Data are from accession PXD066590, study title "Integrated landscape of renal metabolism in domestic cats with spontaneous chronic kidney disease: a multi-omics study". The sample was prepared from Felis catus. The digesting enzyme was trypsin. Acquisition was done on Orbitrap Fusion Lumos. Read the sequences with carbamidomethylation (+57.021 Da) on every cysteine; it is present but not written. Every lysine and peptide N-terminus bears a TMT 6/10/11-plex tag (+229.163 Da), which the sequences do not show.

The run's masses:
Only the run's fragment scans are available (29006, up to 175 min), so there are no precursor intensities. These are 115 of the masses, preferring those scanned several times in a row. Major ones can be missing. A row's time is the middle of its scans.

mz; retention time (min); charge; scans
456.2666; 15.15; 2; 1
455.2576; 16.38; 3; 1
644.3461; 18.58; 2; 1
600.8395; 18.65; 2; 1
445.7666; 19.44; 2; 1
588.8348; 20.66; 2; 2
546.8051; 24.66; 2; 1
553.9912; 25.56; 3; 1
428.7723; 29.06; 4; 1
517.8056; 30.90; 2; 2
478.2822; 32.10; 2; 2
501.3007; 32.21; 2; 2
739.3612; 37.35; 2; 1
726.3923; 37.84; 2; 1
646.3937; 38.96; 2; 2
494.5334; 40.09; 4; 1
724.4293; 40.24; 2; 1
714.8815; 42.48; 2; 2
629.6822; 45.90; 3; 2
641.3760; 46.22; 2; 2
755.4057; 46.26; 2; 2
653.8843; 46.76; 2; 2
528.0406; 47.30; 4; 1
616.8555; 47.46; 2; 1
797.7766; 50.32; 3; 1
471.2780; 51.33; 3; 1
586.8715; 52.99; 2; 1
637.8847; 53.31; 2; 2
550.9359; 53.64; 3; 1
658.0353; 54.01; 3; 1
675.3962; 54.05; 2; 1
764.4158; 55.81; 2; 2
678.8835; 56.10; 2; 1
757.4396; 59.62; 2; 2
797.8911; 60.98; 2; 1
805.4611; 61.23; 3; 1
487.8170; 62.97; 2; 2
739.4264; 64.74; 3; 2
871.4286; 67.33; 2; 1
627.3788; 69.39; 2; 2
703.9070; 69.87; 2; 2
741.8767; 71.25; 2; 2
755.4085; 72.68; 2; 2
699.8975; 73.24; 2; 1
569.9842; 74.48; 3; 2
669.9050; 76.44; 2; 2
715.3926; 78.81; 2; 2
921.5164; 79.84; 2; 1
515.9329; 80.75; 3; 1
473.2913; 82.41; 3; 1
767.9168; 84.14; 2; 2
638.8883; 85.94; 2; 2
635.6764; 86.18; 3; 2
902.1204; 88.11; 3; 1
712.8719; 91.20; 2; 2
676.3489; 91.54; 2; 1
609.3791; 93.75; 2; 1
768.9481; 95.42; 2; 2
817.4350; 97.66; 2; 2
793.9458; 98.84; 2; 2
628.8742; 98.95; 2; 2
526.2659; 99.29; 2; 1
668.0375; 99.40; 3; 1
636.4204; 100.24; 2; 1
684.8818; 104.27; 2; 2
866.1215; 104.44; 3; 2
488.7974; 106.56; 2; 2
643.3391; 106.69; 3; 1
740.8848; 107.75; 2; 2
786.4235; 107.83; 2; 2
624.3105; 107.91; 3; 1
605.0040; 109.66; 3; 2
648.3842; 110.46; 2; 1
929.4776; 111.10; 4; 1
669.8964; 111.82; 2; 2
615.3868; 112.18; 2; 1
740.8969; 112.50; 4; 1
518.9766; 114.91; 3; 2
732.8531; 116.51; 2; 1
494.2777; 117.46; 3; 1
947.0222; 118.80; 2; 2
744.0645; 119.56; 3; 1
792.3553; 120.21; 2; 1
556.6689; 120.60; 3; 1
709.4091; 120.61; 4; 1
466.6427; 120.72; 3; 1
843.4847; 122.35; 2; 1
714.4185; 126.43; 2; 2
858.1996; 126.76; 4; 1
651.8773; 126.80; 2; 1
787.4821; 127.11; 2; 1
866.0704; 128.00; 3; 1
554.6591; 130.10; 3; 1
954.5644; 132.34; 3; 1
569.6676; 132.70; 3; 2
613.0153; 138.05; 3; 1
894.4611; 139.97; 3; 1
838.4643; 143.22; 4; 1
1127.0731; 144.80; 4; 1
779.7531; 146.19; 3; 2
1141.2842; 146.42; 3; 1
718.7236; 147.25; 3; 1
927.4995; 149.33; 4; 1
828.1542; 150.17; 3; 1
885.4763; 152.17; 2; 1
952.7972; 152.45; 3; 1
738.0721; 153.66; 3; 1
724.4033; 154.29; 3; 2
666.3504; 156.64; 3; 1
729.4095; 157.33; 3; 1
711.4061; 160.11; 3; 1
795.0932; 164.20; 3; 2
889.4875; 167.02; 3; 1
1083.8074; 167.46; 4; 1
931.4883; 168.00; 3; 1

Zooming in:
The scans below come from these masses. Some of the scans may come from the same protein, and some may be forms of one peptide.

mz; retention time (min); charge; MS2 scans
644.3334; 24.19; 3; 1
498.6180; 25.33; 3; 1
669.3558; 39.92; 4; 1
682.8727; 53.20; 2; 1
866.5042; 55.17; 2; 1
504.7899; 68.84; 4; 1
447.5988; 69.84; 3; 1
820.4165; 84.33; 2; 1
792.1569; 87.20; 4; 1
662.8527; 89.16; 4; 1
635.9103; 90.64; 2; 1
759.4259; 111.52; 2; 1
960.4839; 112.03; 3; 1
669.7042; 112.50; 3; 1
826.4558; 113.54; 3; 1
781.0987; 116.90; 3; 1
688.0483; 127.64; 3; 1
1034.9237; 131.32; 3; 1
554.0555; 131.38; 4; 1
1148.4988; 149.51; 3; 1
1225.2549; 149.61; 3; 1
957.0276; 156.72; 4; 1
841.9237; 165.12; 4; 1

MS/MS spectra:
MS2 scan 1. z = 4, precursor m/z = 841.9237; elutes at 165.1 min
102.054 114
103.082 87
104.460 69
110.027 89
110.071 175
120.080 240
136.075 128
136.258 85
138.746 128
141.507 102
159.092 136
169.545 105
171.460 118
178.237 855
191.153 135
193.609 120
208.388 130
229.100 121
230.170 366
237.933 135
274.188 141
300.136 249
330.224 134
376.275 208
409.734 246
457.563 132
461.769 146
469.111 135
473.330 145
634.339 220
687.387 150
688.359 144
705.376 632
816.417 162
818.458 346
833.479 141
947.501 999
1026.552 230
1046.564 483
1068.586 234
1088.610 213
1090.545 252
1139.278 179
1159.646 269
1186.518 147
Best candidate: AFADALEVIPMALAENSGMNPIQTM(+15.99)TEVR (confidence 85%); alternatively something else (confidence 15%)
Fragment ions: [(274.188, "y2"), (1090.545, "y9"), (634.339, "b4"), (705.376, "b5"), (818.458, "b6"), (947.501, "b7"), (1046.564, "b8"), (1159.646, "b9"), (193.609, "y3-NH3²⁺"), (688.359, "y6-CH4SO"), (816.417, "y7-CH4SO"), (1026.552, "y9-CH4SO"), (300.136, "internal-PMA"), (102.054, "immonium E"), (120.080, "immonium F"), (230.170, "whole tag")]

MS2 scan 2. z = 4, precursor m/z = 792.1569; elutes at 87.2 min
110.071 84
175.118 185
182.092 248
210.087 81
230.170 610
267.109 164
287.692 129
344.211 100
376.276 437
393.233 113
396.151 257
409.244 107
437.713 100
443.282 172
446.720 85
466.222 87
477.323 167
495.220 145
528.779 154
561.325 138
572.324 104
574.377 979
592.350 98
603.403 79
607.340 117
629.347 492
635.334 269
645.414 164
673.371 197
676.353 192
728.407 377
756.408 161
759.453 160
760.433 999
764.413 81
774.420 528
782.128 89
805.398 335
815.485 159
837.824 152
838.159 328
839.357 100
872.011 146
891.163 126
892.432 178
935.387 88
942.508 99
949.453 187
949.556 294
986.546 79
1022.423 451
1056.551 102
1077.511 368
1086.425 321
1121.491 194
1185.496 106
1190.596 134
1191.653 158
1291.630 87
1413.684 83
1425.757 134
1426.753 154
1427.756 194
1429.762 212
Best candidate: NVETTPANNEGGPEQGPSVEGLNAPTK (confidence 99%)
Fragment ions: [(376.276, "y1"), (477.323, "y2"), (574.377, "y3"), (287.692, "y3²⁺"), (645.414, "y4"), (759.453, "y5"), (344.211, "b1"), (443.282, "b2"), (572.324, "b3"), (673.371, "b4"), (774.420, "b5"), (942.508, "b7"), (1056.551, "b8"), (1413.684, "b12"), (756.408, "b5-H2O"), (230.170, "whole tag")]

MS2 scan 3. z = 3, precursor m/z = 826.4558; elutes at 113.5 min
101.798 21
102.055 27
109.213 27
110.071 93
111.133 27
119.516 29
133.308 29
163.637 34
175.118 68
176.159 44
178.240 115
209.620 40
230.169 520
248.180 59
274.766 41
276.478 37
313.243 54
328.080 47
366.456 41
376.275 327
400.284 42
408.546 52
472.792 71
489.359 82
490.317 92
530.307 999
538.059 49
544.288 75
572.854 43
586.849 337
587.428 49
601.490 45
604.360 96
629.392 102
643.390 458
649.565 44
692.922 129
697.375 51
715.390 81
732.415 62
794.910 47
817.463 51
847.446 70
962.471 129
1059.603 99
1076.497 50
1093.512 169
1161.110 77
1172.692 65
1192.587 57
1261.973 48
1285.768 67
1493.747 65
Best candidate: KLEDDILVMDDQNNK (confidence 99%)
Fragment ions: [(376.275, "y1"), (490.317, "y2"), (604.360, "y3"), (732.415, "y4"), (847.446, "y5"), (962.471, "y6"), (1093.512, "y7"), (1192.587, "y8"), (587.428, "b1"), (472.792, "b4²⁺"), (1059.603, "b5"), (530.307, "b5²⁺"), (1172.692, "b6"), (586.849, "b6²⁺"), (1285.768, "b7"), (643.390, "b7²⁺"), (692.922, "b8²⁺"), (715.390, "y4-NH3"), (1076.497, "y7-NH3"), (102.055, "immonium E"), (230.169, "whole tag")]

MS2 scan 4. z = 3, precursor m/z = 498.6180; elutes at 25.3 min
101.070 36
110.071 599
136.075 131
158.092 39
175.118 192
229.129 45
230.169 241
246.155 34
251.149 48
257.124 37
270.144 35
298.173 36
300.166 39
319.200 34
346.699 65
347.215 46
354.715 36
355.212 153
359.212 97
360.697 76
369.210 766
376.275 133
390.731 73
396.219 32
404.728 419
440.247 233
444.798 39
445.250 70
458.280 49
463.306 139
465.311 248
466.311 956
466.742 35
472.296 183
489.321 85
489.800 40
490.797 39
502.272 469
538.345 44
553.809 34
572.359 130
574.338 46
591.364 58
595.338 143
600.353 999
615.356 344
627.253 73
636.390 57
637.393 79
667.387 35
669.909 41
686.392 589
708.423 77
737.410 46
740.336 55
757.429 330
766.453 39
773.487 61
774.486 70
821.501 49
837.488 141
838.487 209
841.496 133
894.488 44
Best candidate: ELQHAALGGAAAR (confidence 99%)
Fragment ions: [(175.118, "y1"), (246.155, "y2"), (445.250, "y5"), (502.272, "y6"), (615.356, "y7"), (686.392, "y8"), (757.429, "y9"), (894.488, "y10"), (359.212, "b1"), (472.296, "b2"), (600.353, "b3"), (737.410, "b4"), (369.210, "b4²⁺"), (404.728, "b5²⁺"), (440.247, "b6²⁺"), (553.809, "b9²⁺"), (158.092, "y1-NH3"), (229.129, "y2-NH3"), (300.166, "y3-NH3"), (360.697, "b4-NH3²⁺"), (396.219, "b5-NH3²⁺"), (572.359, "a3"), (257.124, "internal-GGAA"), (101.070, "immonium Q"), (110.071, "immonium H"), (230.169, "whole tag")]

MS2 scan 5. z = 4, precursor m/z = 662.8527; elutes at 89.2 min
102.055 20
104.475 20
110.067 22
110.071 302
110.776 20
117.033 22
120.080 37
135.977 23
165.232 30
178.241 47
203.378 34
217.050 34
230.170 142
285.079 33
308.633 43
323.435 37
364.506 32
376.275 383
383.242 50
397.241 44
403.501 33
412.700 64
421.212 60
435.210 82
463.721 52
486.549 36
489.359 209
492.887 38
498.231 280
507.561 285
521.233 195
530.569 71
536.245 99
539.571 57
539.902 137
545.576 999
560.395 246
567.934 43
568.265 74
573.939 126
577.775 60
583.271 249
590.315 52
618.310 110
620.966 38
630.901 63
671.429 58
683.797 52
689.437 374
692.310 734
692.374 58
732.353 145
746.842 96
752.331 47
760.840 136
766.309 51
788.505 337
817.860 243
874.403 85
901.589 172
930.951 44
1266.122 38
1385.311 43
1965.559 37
Best candidate: ECVNHGDLNDHNILVEAIK (confidence 99%)
Fragment ions: [(376.275, "y1"), (489.359, "y2"), (560.395, "y3"), (689.437, "y4"), (788.505, "y5"), (901.589, "y6"), (618.310, "b3"), (732.353, "b4"), (435.210, "b5²⁺"), (463.721, "b6²⁺"), (521.233, "b7²⁺"), (577.775, "b8²⁺"), (692.310, "b10²⁺"), (760.840, "b11²⁺"), (507.561, "b11³⁺"), (817.860, "b12²⁺"), (545.576, "b12³⁺"), (874.403, "b13²⁺"), (583.271, "b13³⁺"), (930.951, "b14²⁺"), (620.966, "b14³⁺"), (671.429, "y4-H2O"), (683.797, "b10-NH3²⁺"), (752.331, "b11-NH3²⁺"), (590.315, "a3"), (102.055, "immonium E"), (110.071, "immonium H"), (230.170, "whole tag")]

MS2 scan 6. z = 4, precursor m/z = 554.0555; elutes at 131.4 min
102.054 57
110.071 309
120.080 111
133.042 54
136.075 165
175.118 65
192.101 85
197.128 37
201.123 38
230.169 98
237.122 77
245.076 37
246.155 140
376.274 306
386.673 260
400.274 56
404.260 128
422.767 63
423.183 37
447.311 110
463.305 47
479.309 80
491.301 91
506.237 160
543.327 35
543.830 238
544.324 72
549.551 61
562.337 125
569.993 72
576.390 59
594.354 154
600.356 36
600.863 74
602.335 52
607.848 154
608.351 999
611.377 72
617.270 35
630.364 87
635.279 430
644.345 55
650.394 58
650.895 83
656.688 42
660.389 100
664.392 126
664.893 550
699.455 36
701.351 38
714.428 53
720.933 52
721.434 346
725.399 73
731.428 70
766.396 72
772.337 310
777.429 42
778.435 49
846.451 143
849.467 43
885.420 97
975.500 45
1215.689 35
Best candidate: KQELEEILHEMEAR (confidence 99%)
Fragment ions: [(175.118, "y1"), (246.155, "y2"), (506.237, "y4"), (635.279, "y5"), (772.337, "y6"), (386.673, "y6²⁺"), (885.420, "y7"), (422.767, "b3²⁺"), (479.309, "b4²⁺"), (543.830, "b5²⁺"), (1215.689, "b6"), (608.351, "b6²⁺"), (664.893, "b7²⁺"), (721.434, "b8²⁺"), (569.993, "b10³⁺"), (656.688, "b12³⁺"), (617.270, "y5-H2O"), (549.551, "prec-H2O⁴⁺"), (102.054, "immonium E"), (110.071, "immonium H"), (230.169, "whole tag")]

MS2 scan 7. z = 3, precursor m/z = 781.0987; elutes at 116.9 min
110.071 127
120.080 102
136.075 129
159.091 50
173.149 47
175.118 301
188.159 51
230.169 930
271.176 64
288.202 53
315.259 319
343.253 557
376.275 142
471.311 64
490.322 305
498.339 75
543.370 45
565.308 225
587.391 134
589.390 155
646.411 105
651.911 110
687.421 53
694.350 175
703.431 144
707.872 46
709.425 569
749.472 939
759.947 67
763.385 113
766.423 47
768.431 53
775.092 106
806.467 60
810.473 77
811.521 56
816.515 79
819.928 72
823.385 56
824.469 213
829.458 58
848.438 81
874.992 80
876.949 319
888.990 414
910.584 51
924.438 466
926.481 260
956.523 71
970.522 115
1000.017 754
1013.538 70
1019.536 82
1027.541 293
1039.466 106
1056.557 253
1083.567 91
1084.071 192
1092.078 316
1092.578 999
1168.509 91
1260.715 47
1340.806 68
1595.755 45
Best candidate: IFVGGIKEDTEEYNLR (confidence 99%)
Fragment ions: [(175.118, "y1"), (288.202, "y2"), (565.308, "y4"), (694.350, "y5"), (823.385, "y6"), (924.438, "y7"), (1039.466, "y8"), (1168.509, "y9"), (763.385, "y10²⁺"), (819.928, "y11²⁺"), (848.438, "y12²⁺"), (876.949, "y13²⁺"), (926.481, "y14²⁺"), (1000.017, "y15²⁺"), (343.253, "b1"), (490.322, "b2"), (589.390, "b3"), (646.411, "b4"), (703.431, "b5"), (816.515, "b6"), (587.391, "b7²⁺"), (651.911, "b8²⁺"), (709.425, "b9²⁺"), (759.947, "b10²⁺"), (824.469, "b11²⁺"), (888.990, "b12²⁺"), (970.522, "b13²⁺"), (1027.541, "b14²⁺"), (271.176, "y2-NH3"), (315.259, "a1"), (775.092, "prec-H2O³⁺"), (120.080, "immonium F"), (136.075, "immonium Y"), (230.169, "whole tag")]

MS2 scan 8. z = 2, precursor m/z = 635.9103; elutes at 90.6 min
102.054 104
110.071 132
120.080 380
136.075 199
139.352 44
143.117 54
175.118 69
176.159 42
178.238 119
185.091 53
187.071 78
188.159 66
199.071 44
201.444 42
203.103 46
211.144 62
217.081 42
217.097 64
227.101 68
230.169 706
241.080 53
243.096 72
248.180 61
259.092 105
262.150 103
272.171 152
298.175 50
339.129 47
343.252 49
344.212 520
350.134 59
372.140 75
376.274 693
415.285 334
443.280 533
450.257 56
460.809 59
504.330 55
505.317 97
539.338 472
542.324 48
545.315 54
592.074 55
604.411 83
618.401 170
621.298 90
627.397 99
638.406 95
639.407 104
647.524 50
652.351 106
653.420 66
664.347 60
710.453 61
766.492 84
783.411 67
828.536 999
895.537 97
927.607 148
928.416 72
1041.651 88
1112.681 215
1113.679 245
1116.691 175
Best candidate: NVPLLEK (confidence 98%)
Fragment ions: [(376.274, "y1"), (505.317, "y2"), (618.401, "y3"), (828.536, "y5"), (927.607, "y6"), (344.212, "b1"), (443.280, "b2"), (653.420, "b4"), (895.537, "b6"), (415.285, "a2"), (627.397, "prec-NH3²⁺"), (211.144, "internal-PL"), (102.054, "immonium E"), (230.169, "whole tag")]

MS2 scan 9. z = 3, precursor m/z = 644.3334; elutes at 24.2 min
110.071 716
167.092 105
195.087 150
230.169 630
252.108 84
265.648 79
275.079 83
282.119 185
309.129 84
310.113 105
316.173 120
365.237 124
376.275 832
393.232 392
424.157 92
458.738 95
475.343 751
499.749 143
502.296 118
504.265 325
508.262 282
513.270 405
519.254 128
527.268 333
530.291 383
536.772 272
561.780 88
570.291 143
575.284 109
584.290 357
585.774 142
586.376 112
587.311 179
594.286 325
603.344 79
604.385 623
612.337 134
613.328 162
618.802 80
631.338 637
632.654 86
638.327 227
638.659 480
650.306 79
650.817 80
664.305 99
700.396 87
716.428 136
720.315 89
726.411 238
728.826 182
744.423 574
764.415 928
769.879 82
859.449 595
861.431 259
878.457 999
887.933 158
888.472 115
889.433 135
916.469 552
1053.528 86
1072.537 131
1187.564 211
Best candidate: YHTIN(+0.98)GHNCEVK (confidence 99%)
Fragment ions: [(376.275, "y1"), (475.343, "y2"), (604.385, "y3"), (764.415, "y4"), (878.457, "y5"), (508.262, "y6²⁺"), (1072.537, "y7"), (536.772, "y7²⁺"), (1187.564, "y8"), (594.286, "y8²⁺"), (769.879, "y11²⁺"), (393.232, "b1"), (530.291, "b2"), (265.648, "b2²⁺"), (631.338, "b3"), (316.173, "b3²⁺"), (744.423, "b4"), (859.449, "b5"), (916.469, "b6"), (458.738, "b6²⁺"), (1053.528, "b7"), (527.268, "b7²⁺"), (584.290, "b8²⁺"), (664.305, "b9²⁺"), (728.826, "b10²⁺"), (586.376, "y3-H2O"), (861.431, "y5-NH3"), (499.749, "y6-NH3²⁺"), (585.774, "y8-NH3²⁺"), (613.328, "b3-H2O"), (726.411, "b4-H2O"), (575.284, "b8-H2O²⁺"), (720.315, "b10-NH3²⁺"), (365.237, "a1"), (502.296, "a2"), (603.344, "a3"), (716.428, "a4"), (888.472, "a6"), (638.327, "prec-H2O³⁺"), (638.659, "prec-NH3³⁺"), (167.092, "internal-GH-CO"), (195.087, "internal-GH"), (252.108, "internal-HN"), (275.079, "internal-NC"), (309.129, "internal-GHN"), (310.113, "internal-N(+0.98)GH"), (424.157, "internal-N(+0.98)GHN"), (110.071, "immonium H"), (230.169, "whole tag")]

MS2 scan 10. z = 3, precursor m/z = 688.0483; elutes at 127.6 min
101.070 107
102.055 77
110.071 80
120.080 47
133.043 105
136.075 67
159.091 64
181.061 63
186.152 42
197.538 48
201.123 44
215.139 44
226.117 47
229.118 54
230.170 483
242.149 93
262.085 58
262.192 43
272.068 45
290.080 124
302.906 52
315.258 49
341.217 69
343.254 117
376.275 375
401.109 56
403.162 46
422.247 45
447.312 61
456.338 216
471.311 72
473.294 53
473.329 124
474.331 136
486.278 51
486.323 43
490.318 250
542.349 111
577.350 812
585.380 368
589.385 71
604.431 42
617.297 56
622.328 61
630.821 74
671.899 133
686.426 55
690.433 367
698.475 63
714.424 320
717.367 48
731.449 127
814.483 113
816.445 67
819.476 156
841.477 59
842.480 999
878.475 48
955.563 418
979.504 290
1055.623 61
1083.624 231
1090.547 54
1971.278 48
Best candidate: LLEEQLQCEISNK (confidence 99%)
Fragment ions: [(376.275, "y1"), (490.318, "y2"), (577.350, "y3"), (690.433, "y4"), (819.476, "y5"), (979.504, "y6"), (343.254, "b1"), (456.338, "b2"), (585.380, "b3"), (714.424, "b4"), (842.480, "b5"), (955.563, "b6"), (1083.624, "b7"), (473.294, "y2-NH3"), (1090.547, "y7-NH3"), (315.258, "a1"), (686.426, "a4"), (814.483, "a5"), (1055.623, "a7"), (201.123, "internal-IS"), (242.149, "internal-QL"), (262.085, "internal-CE-CO"), (272.068, "internal-CE-H2O"), (290.080, "internal-CE"), (403.162, "internal-CEI"), (101.070, "immonium Q"), (102.055, "immonium E"), (133.043, "immonium C(cam)"), (230.170, "whole tag")]

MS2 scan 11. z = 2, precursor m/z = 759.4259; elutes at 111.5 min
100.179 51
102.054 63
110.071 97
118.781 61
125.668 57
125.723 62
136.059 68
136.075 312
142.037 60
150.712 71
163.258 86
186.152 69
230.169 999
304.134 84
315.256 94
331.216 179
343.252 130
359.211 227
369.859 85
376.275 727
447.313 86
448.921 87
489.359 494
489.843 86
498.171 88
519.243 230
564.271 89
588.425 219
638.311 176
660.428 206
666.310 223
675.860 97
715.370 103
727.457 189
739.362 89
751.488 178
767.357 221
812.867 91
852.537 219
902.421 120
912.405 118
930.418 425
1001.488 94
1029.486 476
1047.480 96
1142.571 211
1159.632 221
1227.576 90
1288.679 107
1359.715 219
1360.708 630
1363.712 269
Best candidate: ECFTYVLK (confidence 99%)
Fragment ions: [(376.275, "y1"), (489.359, "y2"), (588.425, "y3"), (751.488, "y4"), (852.537, "y5"), (1159.632, "y7"), (359.211, "b1"), (519.243, "b2"), (666.310, "b3"), (767.357, "b4"), (930.418, "b5"), (1029.486, "b6"), (1142.571, "b7"), (912.405, "b5-H2O"), (331.216, "a1"), (638.311, "a3"), (739.362, "a4"), (902.421, "a5"), (1001.488, "a6"), (102.054, "immonium E"), (136.075, "immonium Y"), (230.169, "whole tag")]

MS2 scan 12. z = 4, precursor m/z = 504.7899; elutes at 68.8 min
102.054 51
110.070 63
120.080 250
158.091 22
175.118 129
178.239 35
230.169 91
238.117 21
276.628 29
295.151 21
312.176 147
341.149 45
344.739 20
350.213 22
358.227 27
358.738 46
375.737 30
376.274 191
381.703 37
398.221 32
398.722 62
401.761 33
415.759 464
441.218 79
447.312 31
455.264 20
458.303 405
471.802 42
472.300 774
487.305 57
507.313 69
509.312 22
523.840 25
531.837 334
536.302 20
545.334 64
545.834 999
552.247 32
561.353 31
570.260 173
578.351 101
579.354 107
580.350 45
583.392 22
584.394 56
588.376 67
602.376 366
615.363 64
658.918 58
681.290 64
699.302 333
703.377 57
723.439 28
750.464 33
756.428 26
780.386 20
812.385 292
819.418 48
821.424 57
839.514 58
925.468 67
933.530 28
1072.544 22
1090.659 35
Best candidate: KENLFILEEEHR selected as M+1 (confidence 99%)
Fragment ions: [(175.118, "y1"), (312.176, "y2"), (441.218, "y3"), (570.260, "y4"), (699.302, "y5"), (812.385, "y6"), (925.468, "y7"), (1072.544, "y8"), (358.738, "b2²⁺"), (415.759, "b3²⁺"), (472.300, "b4²⁺"), (1090.659, "b5"), (545.834, "b5²⁺"), (602.376, "b6²⁺"), (658.918, "b7²⁺"), (723.439, "b8²⁺"), (158.091, "y1-NH3"), (295.151, "y2-NH3"), (552.247, "y4-H2O"), (276.628, "y4-H2O²⁺"), (681.290, "y5-H2O"), (341.149, "y5-H2O²⁺"), (102.054, "immonium E"), (110.070, "immonium H"), (120.080, "immonium F"), (230.169, "whole tag")]

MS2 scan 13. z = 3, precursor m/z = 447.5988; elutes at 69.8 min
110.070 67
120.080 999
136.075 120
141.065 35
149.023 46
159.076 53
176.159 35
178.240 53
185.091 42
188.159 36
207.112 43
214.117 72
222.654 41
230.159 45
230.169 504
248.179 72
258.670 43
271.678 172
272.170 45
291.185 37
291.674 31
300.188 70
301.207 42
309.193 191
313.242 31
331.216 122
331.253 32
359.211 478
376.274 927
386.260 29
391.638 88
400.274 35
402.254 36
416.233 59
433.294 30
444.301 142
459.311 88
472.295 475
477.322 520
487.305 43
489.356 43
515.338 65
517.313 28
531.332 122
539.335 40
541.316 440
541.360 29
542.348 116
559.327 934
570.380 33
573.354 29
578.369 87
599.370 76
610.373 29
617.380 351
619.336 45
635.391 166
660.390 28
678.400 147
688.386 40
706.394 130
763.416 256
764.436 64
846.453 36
Best candidate: EISFGTTK (confidence 99%)
Fragment ions: [(376.274, "y1"), (477.322, "y2"), (578.369, "y3"), (635.391, "y4"), (359.211, "b1"), (472.295, "b2"), (559.327, "b3"), (706.394, "b4"), (763.416, "b5"), (459.311, "y2-H2O"), (230.159, "y2-H2O²⁺"), (617.380, "y4-H2O"), (309.193, "y4-H2O²⁺"), (541.316, "b3-H2O"), (688.386, "b4-H2O"), (846.453, "b6-H2O"), (331.216, "a1"), (444.301, "a2"), (531.332, "a3"), (678.400, "a4"), (141.065, "internal-GT-H2O"), (159.076, "internal-GT"), (120.080, "immonium F"), (230.169, "whole tag")]

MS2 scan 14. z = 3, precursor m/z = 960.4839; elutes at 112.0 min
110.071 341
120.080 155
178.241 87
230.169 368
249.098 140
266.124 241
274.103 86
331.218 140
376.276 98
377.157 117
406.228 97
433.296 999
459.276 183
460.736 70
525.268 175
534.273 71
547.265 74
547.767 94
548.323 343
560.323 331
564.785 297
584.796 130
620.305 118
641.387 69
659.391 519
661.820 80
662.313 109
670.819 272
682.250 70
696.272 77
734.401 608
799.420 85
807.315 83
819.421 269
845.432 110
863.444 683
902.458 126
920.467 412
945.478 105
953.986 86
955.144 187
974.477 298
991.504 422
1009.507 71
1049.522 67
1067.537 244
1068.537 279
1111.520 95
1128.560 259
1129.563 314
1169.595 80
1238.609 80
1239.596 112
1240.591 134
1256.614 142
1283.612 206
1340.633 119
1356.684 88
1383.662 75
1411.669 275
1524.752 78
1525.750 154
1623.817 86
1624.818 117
Best candidate: TQTVCTFTN(+0.98)GALVQHQEWDGK (confidence 98%)
Fragment ions: [(376.276, "y1"), (433.296, "y2"), (548.323, "y3"), (734.401, "y4"), (863.444, "y5"), (991.504, "y6"), (1128.560, "y7"), (564.785, "y7²⁺"), (1256.614, "y8"), (331.218, "b1"), (459.276, "b2"), (560.323, "b3"), (659.391, "b4"), (819.421, "b5"), (920.467, "b6"), (1067.537, "b7"), (1283.612, "b9"), (1340.633, "b10"), (1411.669, "b11"), (1524.752, "b12"), (1623.817, "b13"), (845.432, "y5-H2O"), (974.477, "y6-NH3"), (1238.609, "y8-H2O"), (1239.596, "y8-NH3"), (620.305, "y8-NH3²⁺"), (641.387, "b4-H2O"), (902.458, "b6-H2O"), (1049.522, "b7-H2O"), (266.124, "internal-QH"), (274.103, "internal-TN(+0.98)G"), (110.071, "immonium H"), (120.080, "immonium F"), (230.169, "whole tag"), (1068.537, "b7+i"), (1129.563, "y7+i"), (1240.591, "y8-NH3+i"), (1624.818, "b13+i")]

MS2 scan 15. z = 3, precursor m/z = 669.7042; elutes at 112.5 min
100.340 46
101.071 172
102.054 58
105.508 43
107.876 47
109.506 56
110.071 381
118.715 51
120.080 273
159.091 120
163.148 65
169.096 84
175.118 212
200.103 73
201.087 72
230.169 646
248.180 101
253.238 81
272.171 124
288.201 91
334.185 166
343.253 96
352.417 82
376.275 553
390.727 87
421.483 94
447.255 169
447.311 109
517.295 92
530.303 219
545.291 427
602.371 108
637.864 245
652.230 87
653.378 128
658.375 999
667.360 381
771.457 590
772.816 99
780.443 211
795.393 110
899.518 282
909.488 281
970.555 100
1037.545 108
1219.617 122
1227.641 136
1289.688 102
Best candidate: WELIQAQELHNQLR (confidence 99%)
Fragment ions: [(175.118, "y1"), (288.201, "y2"), (530.303, "y4"), (667.360, "y5"), (334.185, "y5²⁺"), (780.443, "y6"), (390.727, "y6²⁺"), (909.488, "y7"), (1037.545, "y8"), (545.291, "b2"), (658.375, "b3"), (771.457, "b4"), (899.518, "b5"), (970.555, "b6"), (1227.641, "b8"), (1219.617, "y10-NH3"), (517.295, "a2"), (200.103, "internal-QA"), (101.071, "immonium Q"), (102.054, "immonium E"), (110.071, "immonium H"), (159.091, "immonium W"), (230.169, "whole tag")]

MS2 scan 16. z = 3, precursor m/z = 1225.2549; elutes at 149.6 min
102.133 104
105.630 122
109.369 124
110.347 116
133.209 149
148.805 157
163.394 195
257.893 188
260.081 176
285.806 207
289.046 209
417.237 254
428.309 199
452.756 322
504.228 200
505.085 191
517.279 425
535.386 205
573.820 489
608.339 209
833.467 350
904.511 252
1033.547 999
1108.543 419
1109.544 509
Best candidate: VVYGGGAAEISCALAVSQEADQCPTLEQYAMR (confidence 60%); alternatively something else (confidence 40%)
Fragment ions: [(1108.543, "y9"), (428.309, "b2"), (833.467, "b7"), (904.511, "b8"), (1033.547, "b9"), (1109.544, "y9+i")]

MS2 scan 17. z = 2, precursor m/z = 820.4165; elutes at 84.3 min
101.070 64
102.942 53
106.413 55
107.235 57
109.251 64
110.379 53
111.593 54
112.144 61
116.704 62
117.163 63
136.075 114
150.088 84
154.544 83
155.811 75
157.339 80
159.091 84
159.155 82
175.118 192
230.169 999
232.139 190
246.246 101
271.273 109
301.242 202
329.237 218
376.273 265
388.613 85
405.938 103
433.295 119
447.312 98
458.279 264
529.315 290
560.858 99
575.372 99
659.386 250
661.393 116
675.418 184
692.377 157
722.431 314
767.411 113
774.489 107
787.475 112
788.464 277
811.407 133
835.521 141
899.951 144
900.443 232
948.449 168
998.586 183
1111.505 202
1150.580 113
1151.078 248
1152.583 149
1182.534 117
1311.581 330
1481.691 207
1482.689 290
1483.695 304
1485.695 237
Best candidate: VEAYQWSVSEGR (confidence 99%)
Fragment ions: [(175.118, "y1"), (232.139, "y2"), (948.449, "y8"), (1111.505, "y9"), (1311.581, "y11"), (329.237, "b1"), (458.279, "b2"), (529.315, "b3"), (692.377, "b4"), (301.242, "a1"), (811.407, "prec-H2O²⁺"), (101.070, "immonium Q"), (136.075, "immonium Y"), (159.091, "immonium W"), (230.169, "whole tag")]

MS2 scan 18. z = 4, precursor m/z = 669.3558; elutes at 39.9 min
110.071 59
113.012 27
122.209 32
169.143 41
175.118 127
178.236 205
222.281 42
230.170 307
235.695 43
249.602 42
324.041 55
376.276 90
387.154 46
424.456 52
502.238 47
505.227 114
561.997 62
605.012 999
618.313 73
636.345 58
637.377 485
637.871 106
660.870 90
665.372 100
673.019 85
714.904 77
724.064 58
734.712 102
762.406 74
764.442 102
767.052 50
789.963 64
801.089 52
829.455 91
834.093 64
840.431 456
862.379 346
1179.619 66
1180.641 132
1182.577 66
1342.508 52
Best candidate: CDLEDERVVGKEQGQNLAR (confidence 99%)
Fragment ions: [(175.118, "y1"), (665.372, "y10²⁺"), (714.904, "y11²⁺"), (764.442, "y12²⁺"), (561.997, "y13³⁺"), (605.012, "y14³⁺"), (724.064, "y17³⁺"), (762.406, "y18³⁺"), (505.227, "b2"), (618.313, "b3"), (862.379, "b5"), (673.019, "b13³⁺"), (734.712, "b15³⁺"), (834.093, "b18³⁺"), (230.170, "whole tag")]

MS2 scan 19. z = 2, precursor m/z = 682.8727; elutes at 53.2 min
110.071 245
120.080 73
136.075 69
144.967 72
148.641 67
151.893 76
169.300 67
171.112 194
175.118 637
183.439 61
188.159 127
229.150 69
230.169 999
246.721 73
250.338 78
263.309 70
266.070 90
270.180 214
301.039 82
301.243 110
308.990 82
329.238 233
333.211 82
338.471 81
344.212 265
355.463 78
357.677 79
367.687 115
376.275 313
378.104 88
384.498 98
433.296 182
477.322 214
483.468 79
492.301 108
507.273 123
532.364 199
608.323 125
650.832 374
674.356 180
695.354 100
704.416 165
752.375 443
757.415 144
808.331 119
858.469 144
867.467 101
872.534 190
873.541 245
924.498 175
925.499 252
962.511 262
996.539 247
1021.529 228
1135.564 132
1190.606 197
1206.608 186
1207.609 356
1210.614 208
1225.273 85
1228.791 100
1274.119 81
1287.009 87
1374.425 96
Best candidate: NYTSGPLLDR (confidence 99%)
Fragment ions: [(175.118, "y1"), (757.415, "y7"), (858.469, "y8"), (1021.529, "y9"), (344.212, "b1"), (507.273, "b2"), (608.323, "b3"), (695.354, "b4"), (752.375, "b5"), (962.511, "b7"), (674.356, "prec-NH3²⁺"), (136.075, "immonium Y"), (230.169, "whole tag")]

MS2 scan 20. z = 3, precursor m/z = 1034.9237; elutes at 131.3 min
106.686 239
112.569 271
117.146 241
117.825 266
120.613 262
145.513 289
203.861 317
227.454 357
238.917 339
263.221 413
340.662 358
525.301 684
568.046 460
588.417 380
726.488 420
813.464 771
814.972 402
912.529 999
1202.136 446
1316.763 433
Best candidate: EVANAVVHPLGQALGTPSVAGSESLLK (confidence 60%); alternatively something else (confidence 40%)
Fragment ions: [(813.464, "b6"), (912.529, "b7"), (525.301, "b8²⁺"), (1316.763, "b11"), (814.972, "b14²⁺")]

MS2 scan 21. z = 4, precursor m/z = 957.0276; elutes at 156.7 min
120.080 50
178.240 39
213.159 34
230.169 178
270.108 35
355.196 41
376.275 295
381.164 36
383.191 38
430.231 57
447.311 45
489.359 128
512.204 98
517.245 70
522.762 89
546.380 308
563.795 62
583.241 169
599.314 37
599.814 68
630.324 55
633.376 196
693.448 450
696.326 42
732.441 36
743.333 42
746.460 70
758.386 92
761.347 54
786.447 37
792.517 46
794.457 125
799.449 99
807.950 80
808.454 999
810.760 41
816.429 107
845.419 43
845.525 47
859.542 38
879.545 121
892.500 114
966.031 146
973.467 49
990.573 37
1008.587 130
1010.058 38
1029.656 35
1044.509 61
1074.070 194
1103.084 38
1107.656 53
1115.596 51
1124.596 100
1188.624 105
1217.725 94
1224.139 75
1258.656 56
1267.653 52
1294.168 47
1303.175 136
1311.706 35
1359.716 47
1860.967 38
Best candidate: GDDLQSQALTKPAFSETQASALVESVFGLK (confidence 99%)
Fragment ions: [(376.275, "y1"), (489.359, "y2"), (546.380, "y3"), (693.448, "y4"), (792.517, "y5"), (879.545, "y6"), (1008.587, "y7"), (1107.656, "y8"), (517.245, "b3"), (630.324, "b4"), (758.386, "b5"), (845.419, "b6"), (973.467, "b7"), (1044.509, "b8"), (1258.656, "b10"), (808.454, "b11²⁺"), (892.500, "b13²⁺"), (966.031, "b14²⁺"), (1074.070, "b16²⁺"), (1124.596, "b17²⁺"), (1188.624, "b18²⁺"), (1224.139, "b19²⁺"), (1267.653, "b20²⁺"), (1303.175, "b21²⁺"), (1359.716, "b22²⁺"), (990.573, "y7-H2O"), (799.449, "b11-H2O²⁺"), (1115.596, "b17-H2O²⁺"), (1294.168, "b21-H2O²⁺"), (213.159, "internal-LV"), (120.080, "immonium F"), (230.169, "whole tag")]

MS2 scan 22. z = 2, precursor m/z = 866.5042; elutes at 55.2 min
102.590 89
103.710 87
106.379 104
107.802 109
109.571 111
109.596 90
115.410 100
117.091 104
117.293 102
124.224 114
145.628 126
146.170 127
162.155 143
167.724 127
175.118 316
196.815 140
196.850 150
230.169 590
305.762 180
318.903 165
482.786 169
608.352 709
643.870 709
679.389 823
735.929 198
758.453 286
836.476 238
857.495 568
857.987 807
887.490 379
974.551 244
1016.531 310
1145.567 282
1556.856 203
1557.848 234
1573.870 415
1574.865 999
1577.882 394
Best candidate: KEEELQAALSR (confidence 99%)
Fragment ions: [(175.118, "y1"), (758.453, "y7"), (887.490, "y8"), (1016.531, "y9"), (1145.567, "y10"), (974.551, "b4"), (608.352, "b6²⁺"), (643.870, "b7²⁺"), (679.389, "b8²⁺"), (735.929, "b9²⁺"), (857.495, "prec-H2O²⁺"), (857.987, "prec-NH3²⁺"), (230.169, "whole tag")]

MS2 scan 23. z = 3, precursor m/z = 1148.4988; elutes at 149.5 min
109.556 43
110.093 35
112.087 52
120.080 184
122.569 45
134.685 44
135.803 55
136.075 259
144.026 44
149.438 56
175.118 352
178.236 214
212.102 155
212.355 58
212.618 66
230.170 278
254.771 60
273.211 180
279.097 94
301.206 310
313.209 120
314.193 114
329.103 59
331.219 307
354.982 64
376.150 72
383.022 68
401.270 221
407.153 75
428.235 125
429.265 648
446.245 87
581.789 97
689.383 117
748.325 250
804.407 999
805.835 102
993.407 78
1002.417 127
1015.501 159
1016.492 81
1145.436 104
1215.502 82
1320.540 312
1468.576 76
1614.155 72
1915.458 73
Best candidate: AQPYDPNFYDETYDYGGFTMMFDDRR (confidence 90%)
Fragment ions: [(175.118, "y1"), (331.219, "y2"), (446.245, "y3"), (748.325, "y12²⁺"), (805.835, "y13²⁺"), (1002.417, "y16²⁺"), (1320.540, "y21²⁺"), (301.206, "b1"), (429.265, "b2"), (689.383, "b4"), (804.407, "b5"), (1015.501, "b7"), (313.209, "y2-H2O"), (314.193, "y2-NH3"), (428.235, "y3-H2O"), (993.407, "y16-H2O²⁺"), (273.211, "a1"), (401.270, "a2"), (212.102, "internal-PN"), (279.097, "internal-YD"), (376.150, "internal-PYD"), (112.087, "immonium R-NH3"), (120.080, "immonium F"), (136.075, "immonium Y"), (230.170, "whole tag")]

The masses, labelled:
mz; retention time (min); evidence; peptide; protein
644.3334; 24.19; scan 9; YHTIN(+0.98)GHNCEVK; HNRNPA3
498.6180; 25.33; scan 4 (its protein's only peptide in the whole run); ELQHAALGGAAAR; SCAMP3 (rests on one peptide)
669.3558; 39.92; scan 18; CDLEDERVVGKEQGQNLAR; RAP1B
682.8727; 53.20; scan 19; NYTSGPLLDR; MIOX
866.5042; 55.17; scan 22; KEEELQAALSR; MYH11
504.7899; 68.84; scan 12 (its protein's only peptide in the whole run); KENLFILEEEHR selected as M+1; FTCD (rests on one peptide)
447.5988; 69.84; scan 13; EISFGTTK; CCT5
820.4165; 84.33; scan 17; VEAYQWSVSEGR; PLAA
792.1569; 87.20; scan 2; NVETTPANNEGGPEQGPSVEGLNAPTK; ARFGAP3
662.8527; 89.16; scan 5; ECVNHGDLNDHNILVEAIK; HYKK
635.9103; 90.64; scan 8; NVPLLEK; HYKK
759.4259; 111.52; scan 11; ECFTYVLK; XPNPEP1
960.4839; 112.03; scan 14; TQTVCTFTN(+0.98)GALVQHQEWDGK; Fatty acid binding protein 5 (A0ABI7W789)
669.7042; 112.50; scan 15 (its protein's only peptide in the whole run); WELIQAQELHNQLR; SYNE2 (rests on one peptide)
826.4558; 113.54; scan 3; KLEDDILVMDDQNNK; MYH11
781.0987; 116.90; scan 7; IFVGGIKEDTEEYNLR; HNRNPA3
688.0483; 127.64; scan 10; LLEEQLQCEISNK; KTN1
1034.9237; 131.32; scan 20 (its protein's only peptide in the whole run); EVANAVVHPLGQALGTPSVAGSESLLK (uncertain); RALGAPB, if the peptide is right (rests on one peptide)
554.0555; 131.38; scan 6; KQELEEILHEMEAR; MYH11
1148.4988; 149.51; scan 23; AQPYDPNFYDETYDYGGFTMMFDDRR; HNRNPK
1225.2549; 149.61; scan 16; VVYGGGAAEISCALAVSQEADQCPTLEQYAMR (uncertain); CCT5, if the peptide is right
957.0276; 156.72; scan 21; GDDLQSQALTKPAFSETQASALVESVFGLK; HYKK
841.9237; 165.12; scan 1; AFADALEVIPMALAENSGMNPIQTM(+15.99)TEVR; CCT5

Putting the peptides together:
- Scans 1 and 13: 2 peptides of T-complex protein 1 subunit epsilon (CCT5, A0ABI7YZ56). These scans cover residues 361-368 and 450-478 of its 541 residues. Scan 16 may belong here too.
- Scans 3, 6 and 22: 3 peptides of Myosin heavy chain 11 (MYH11, A0ABI7XPR3). These scans cover residues 917-930, 982-996 and 1088-1098 of its 1972 residues.
- Scans 5, 8 and 21: 3 peptides of Hydroxylysine kinase (HYKK, A0ABI7XHB0). These scans cover residues 14-43, 193-199 and 233-251 of its 386 residues.
- Scans 7 and 9: 2 peptides of RRM domain-containing protein (HNRNPA3, A0ABI7ZHC8). These scans cover residues 128-143 and 188-199 of its 378 residues.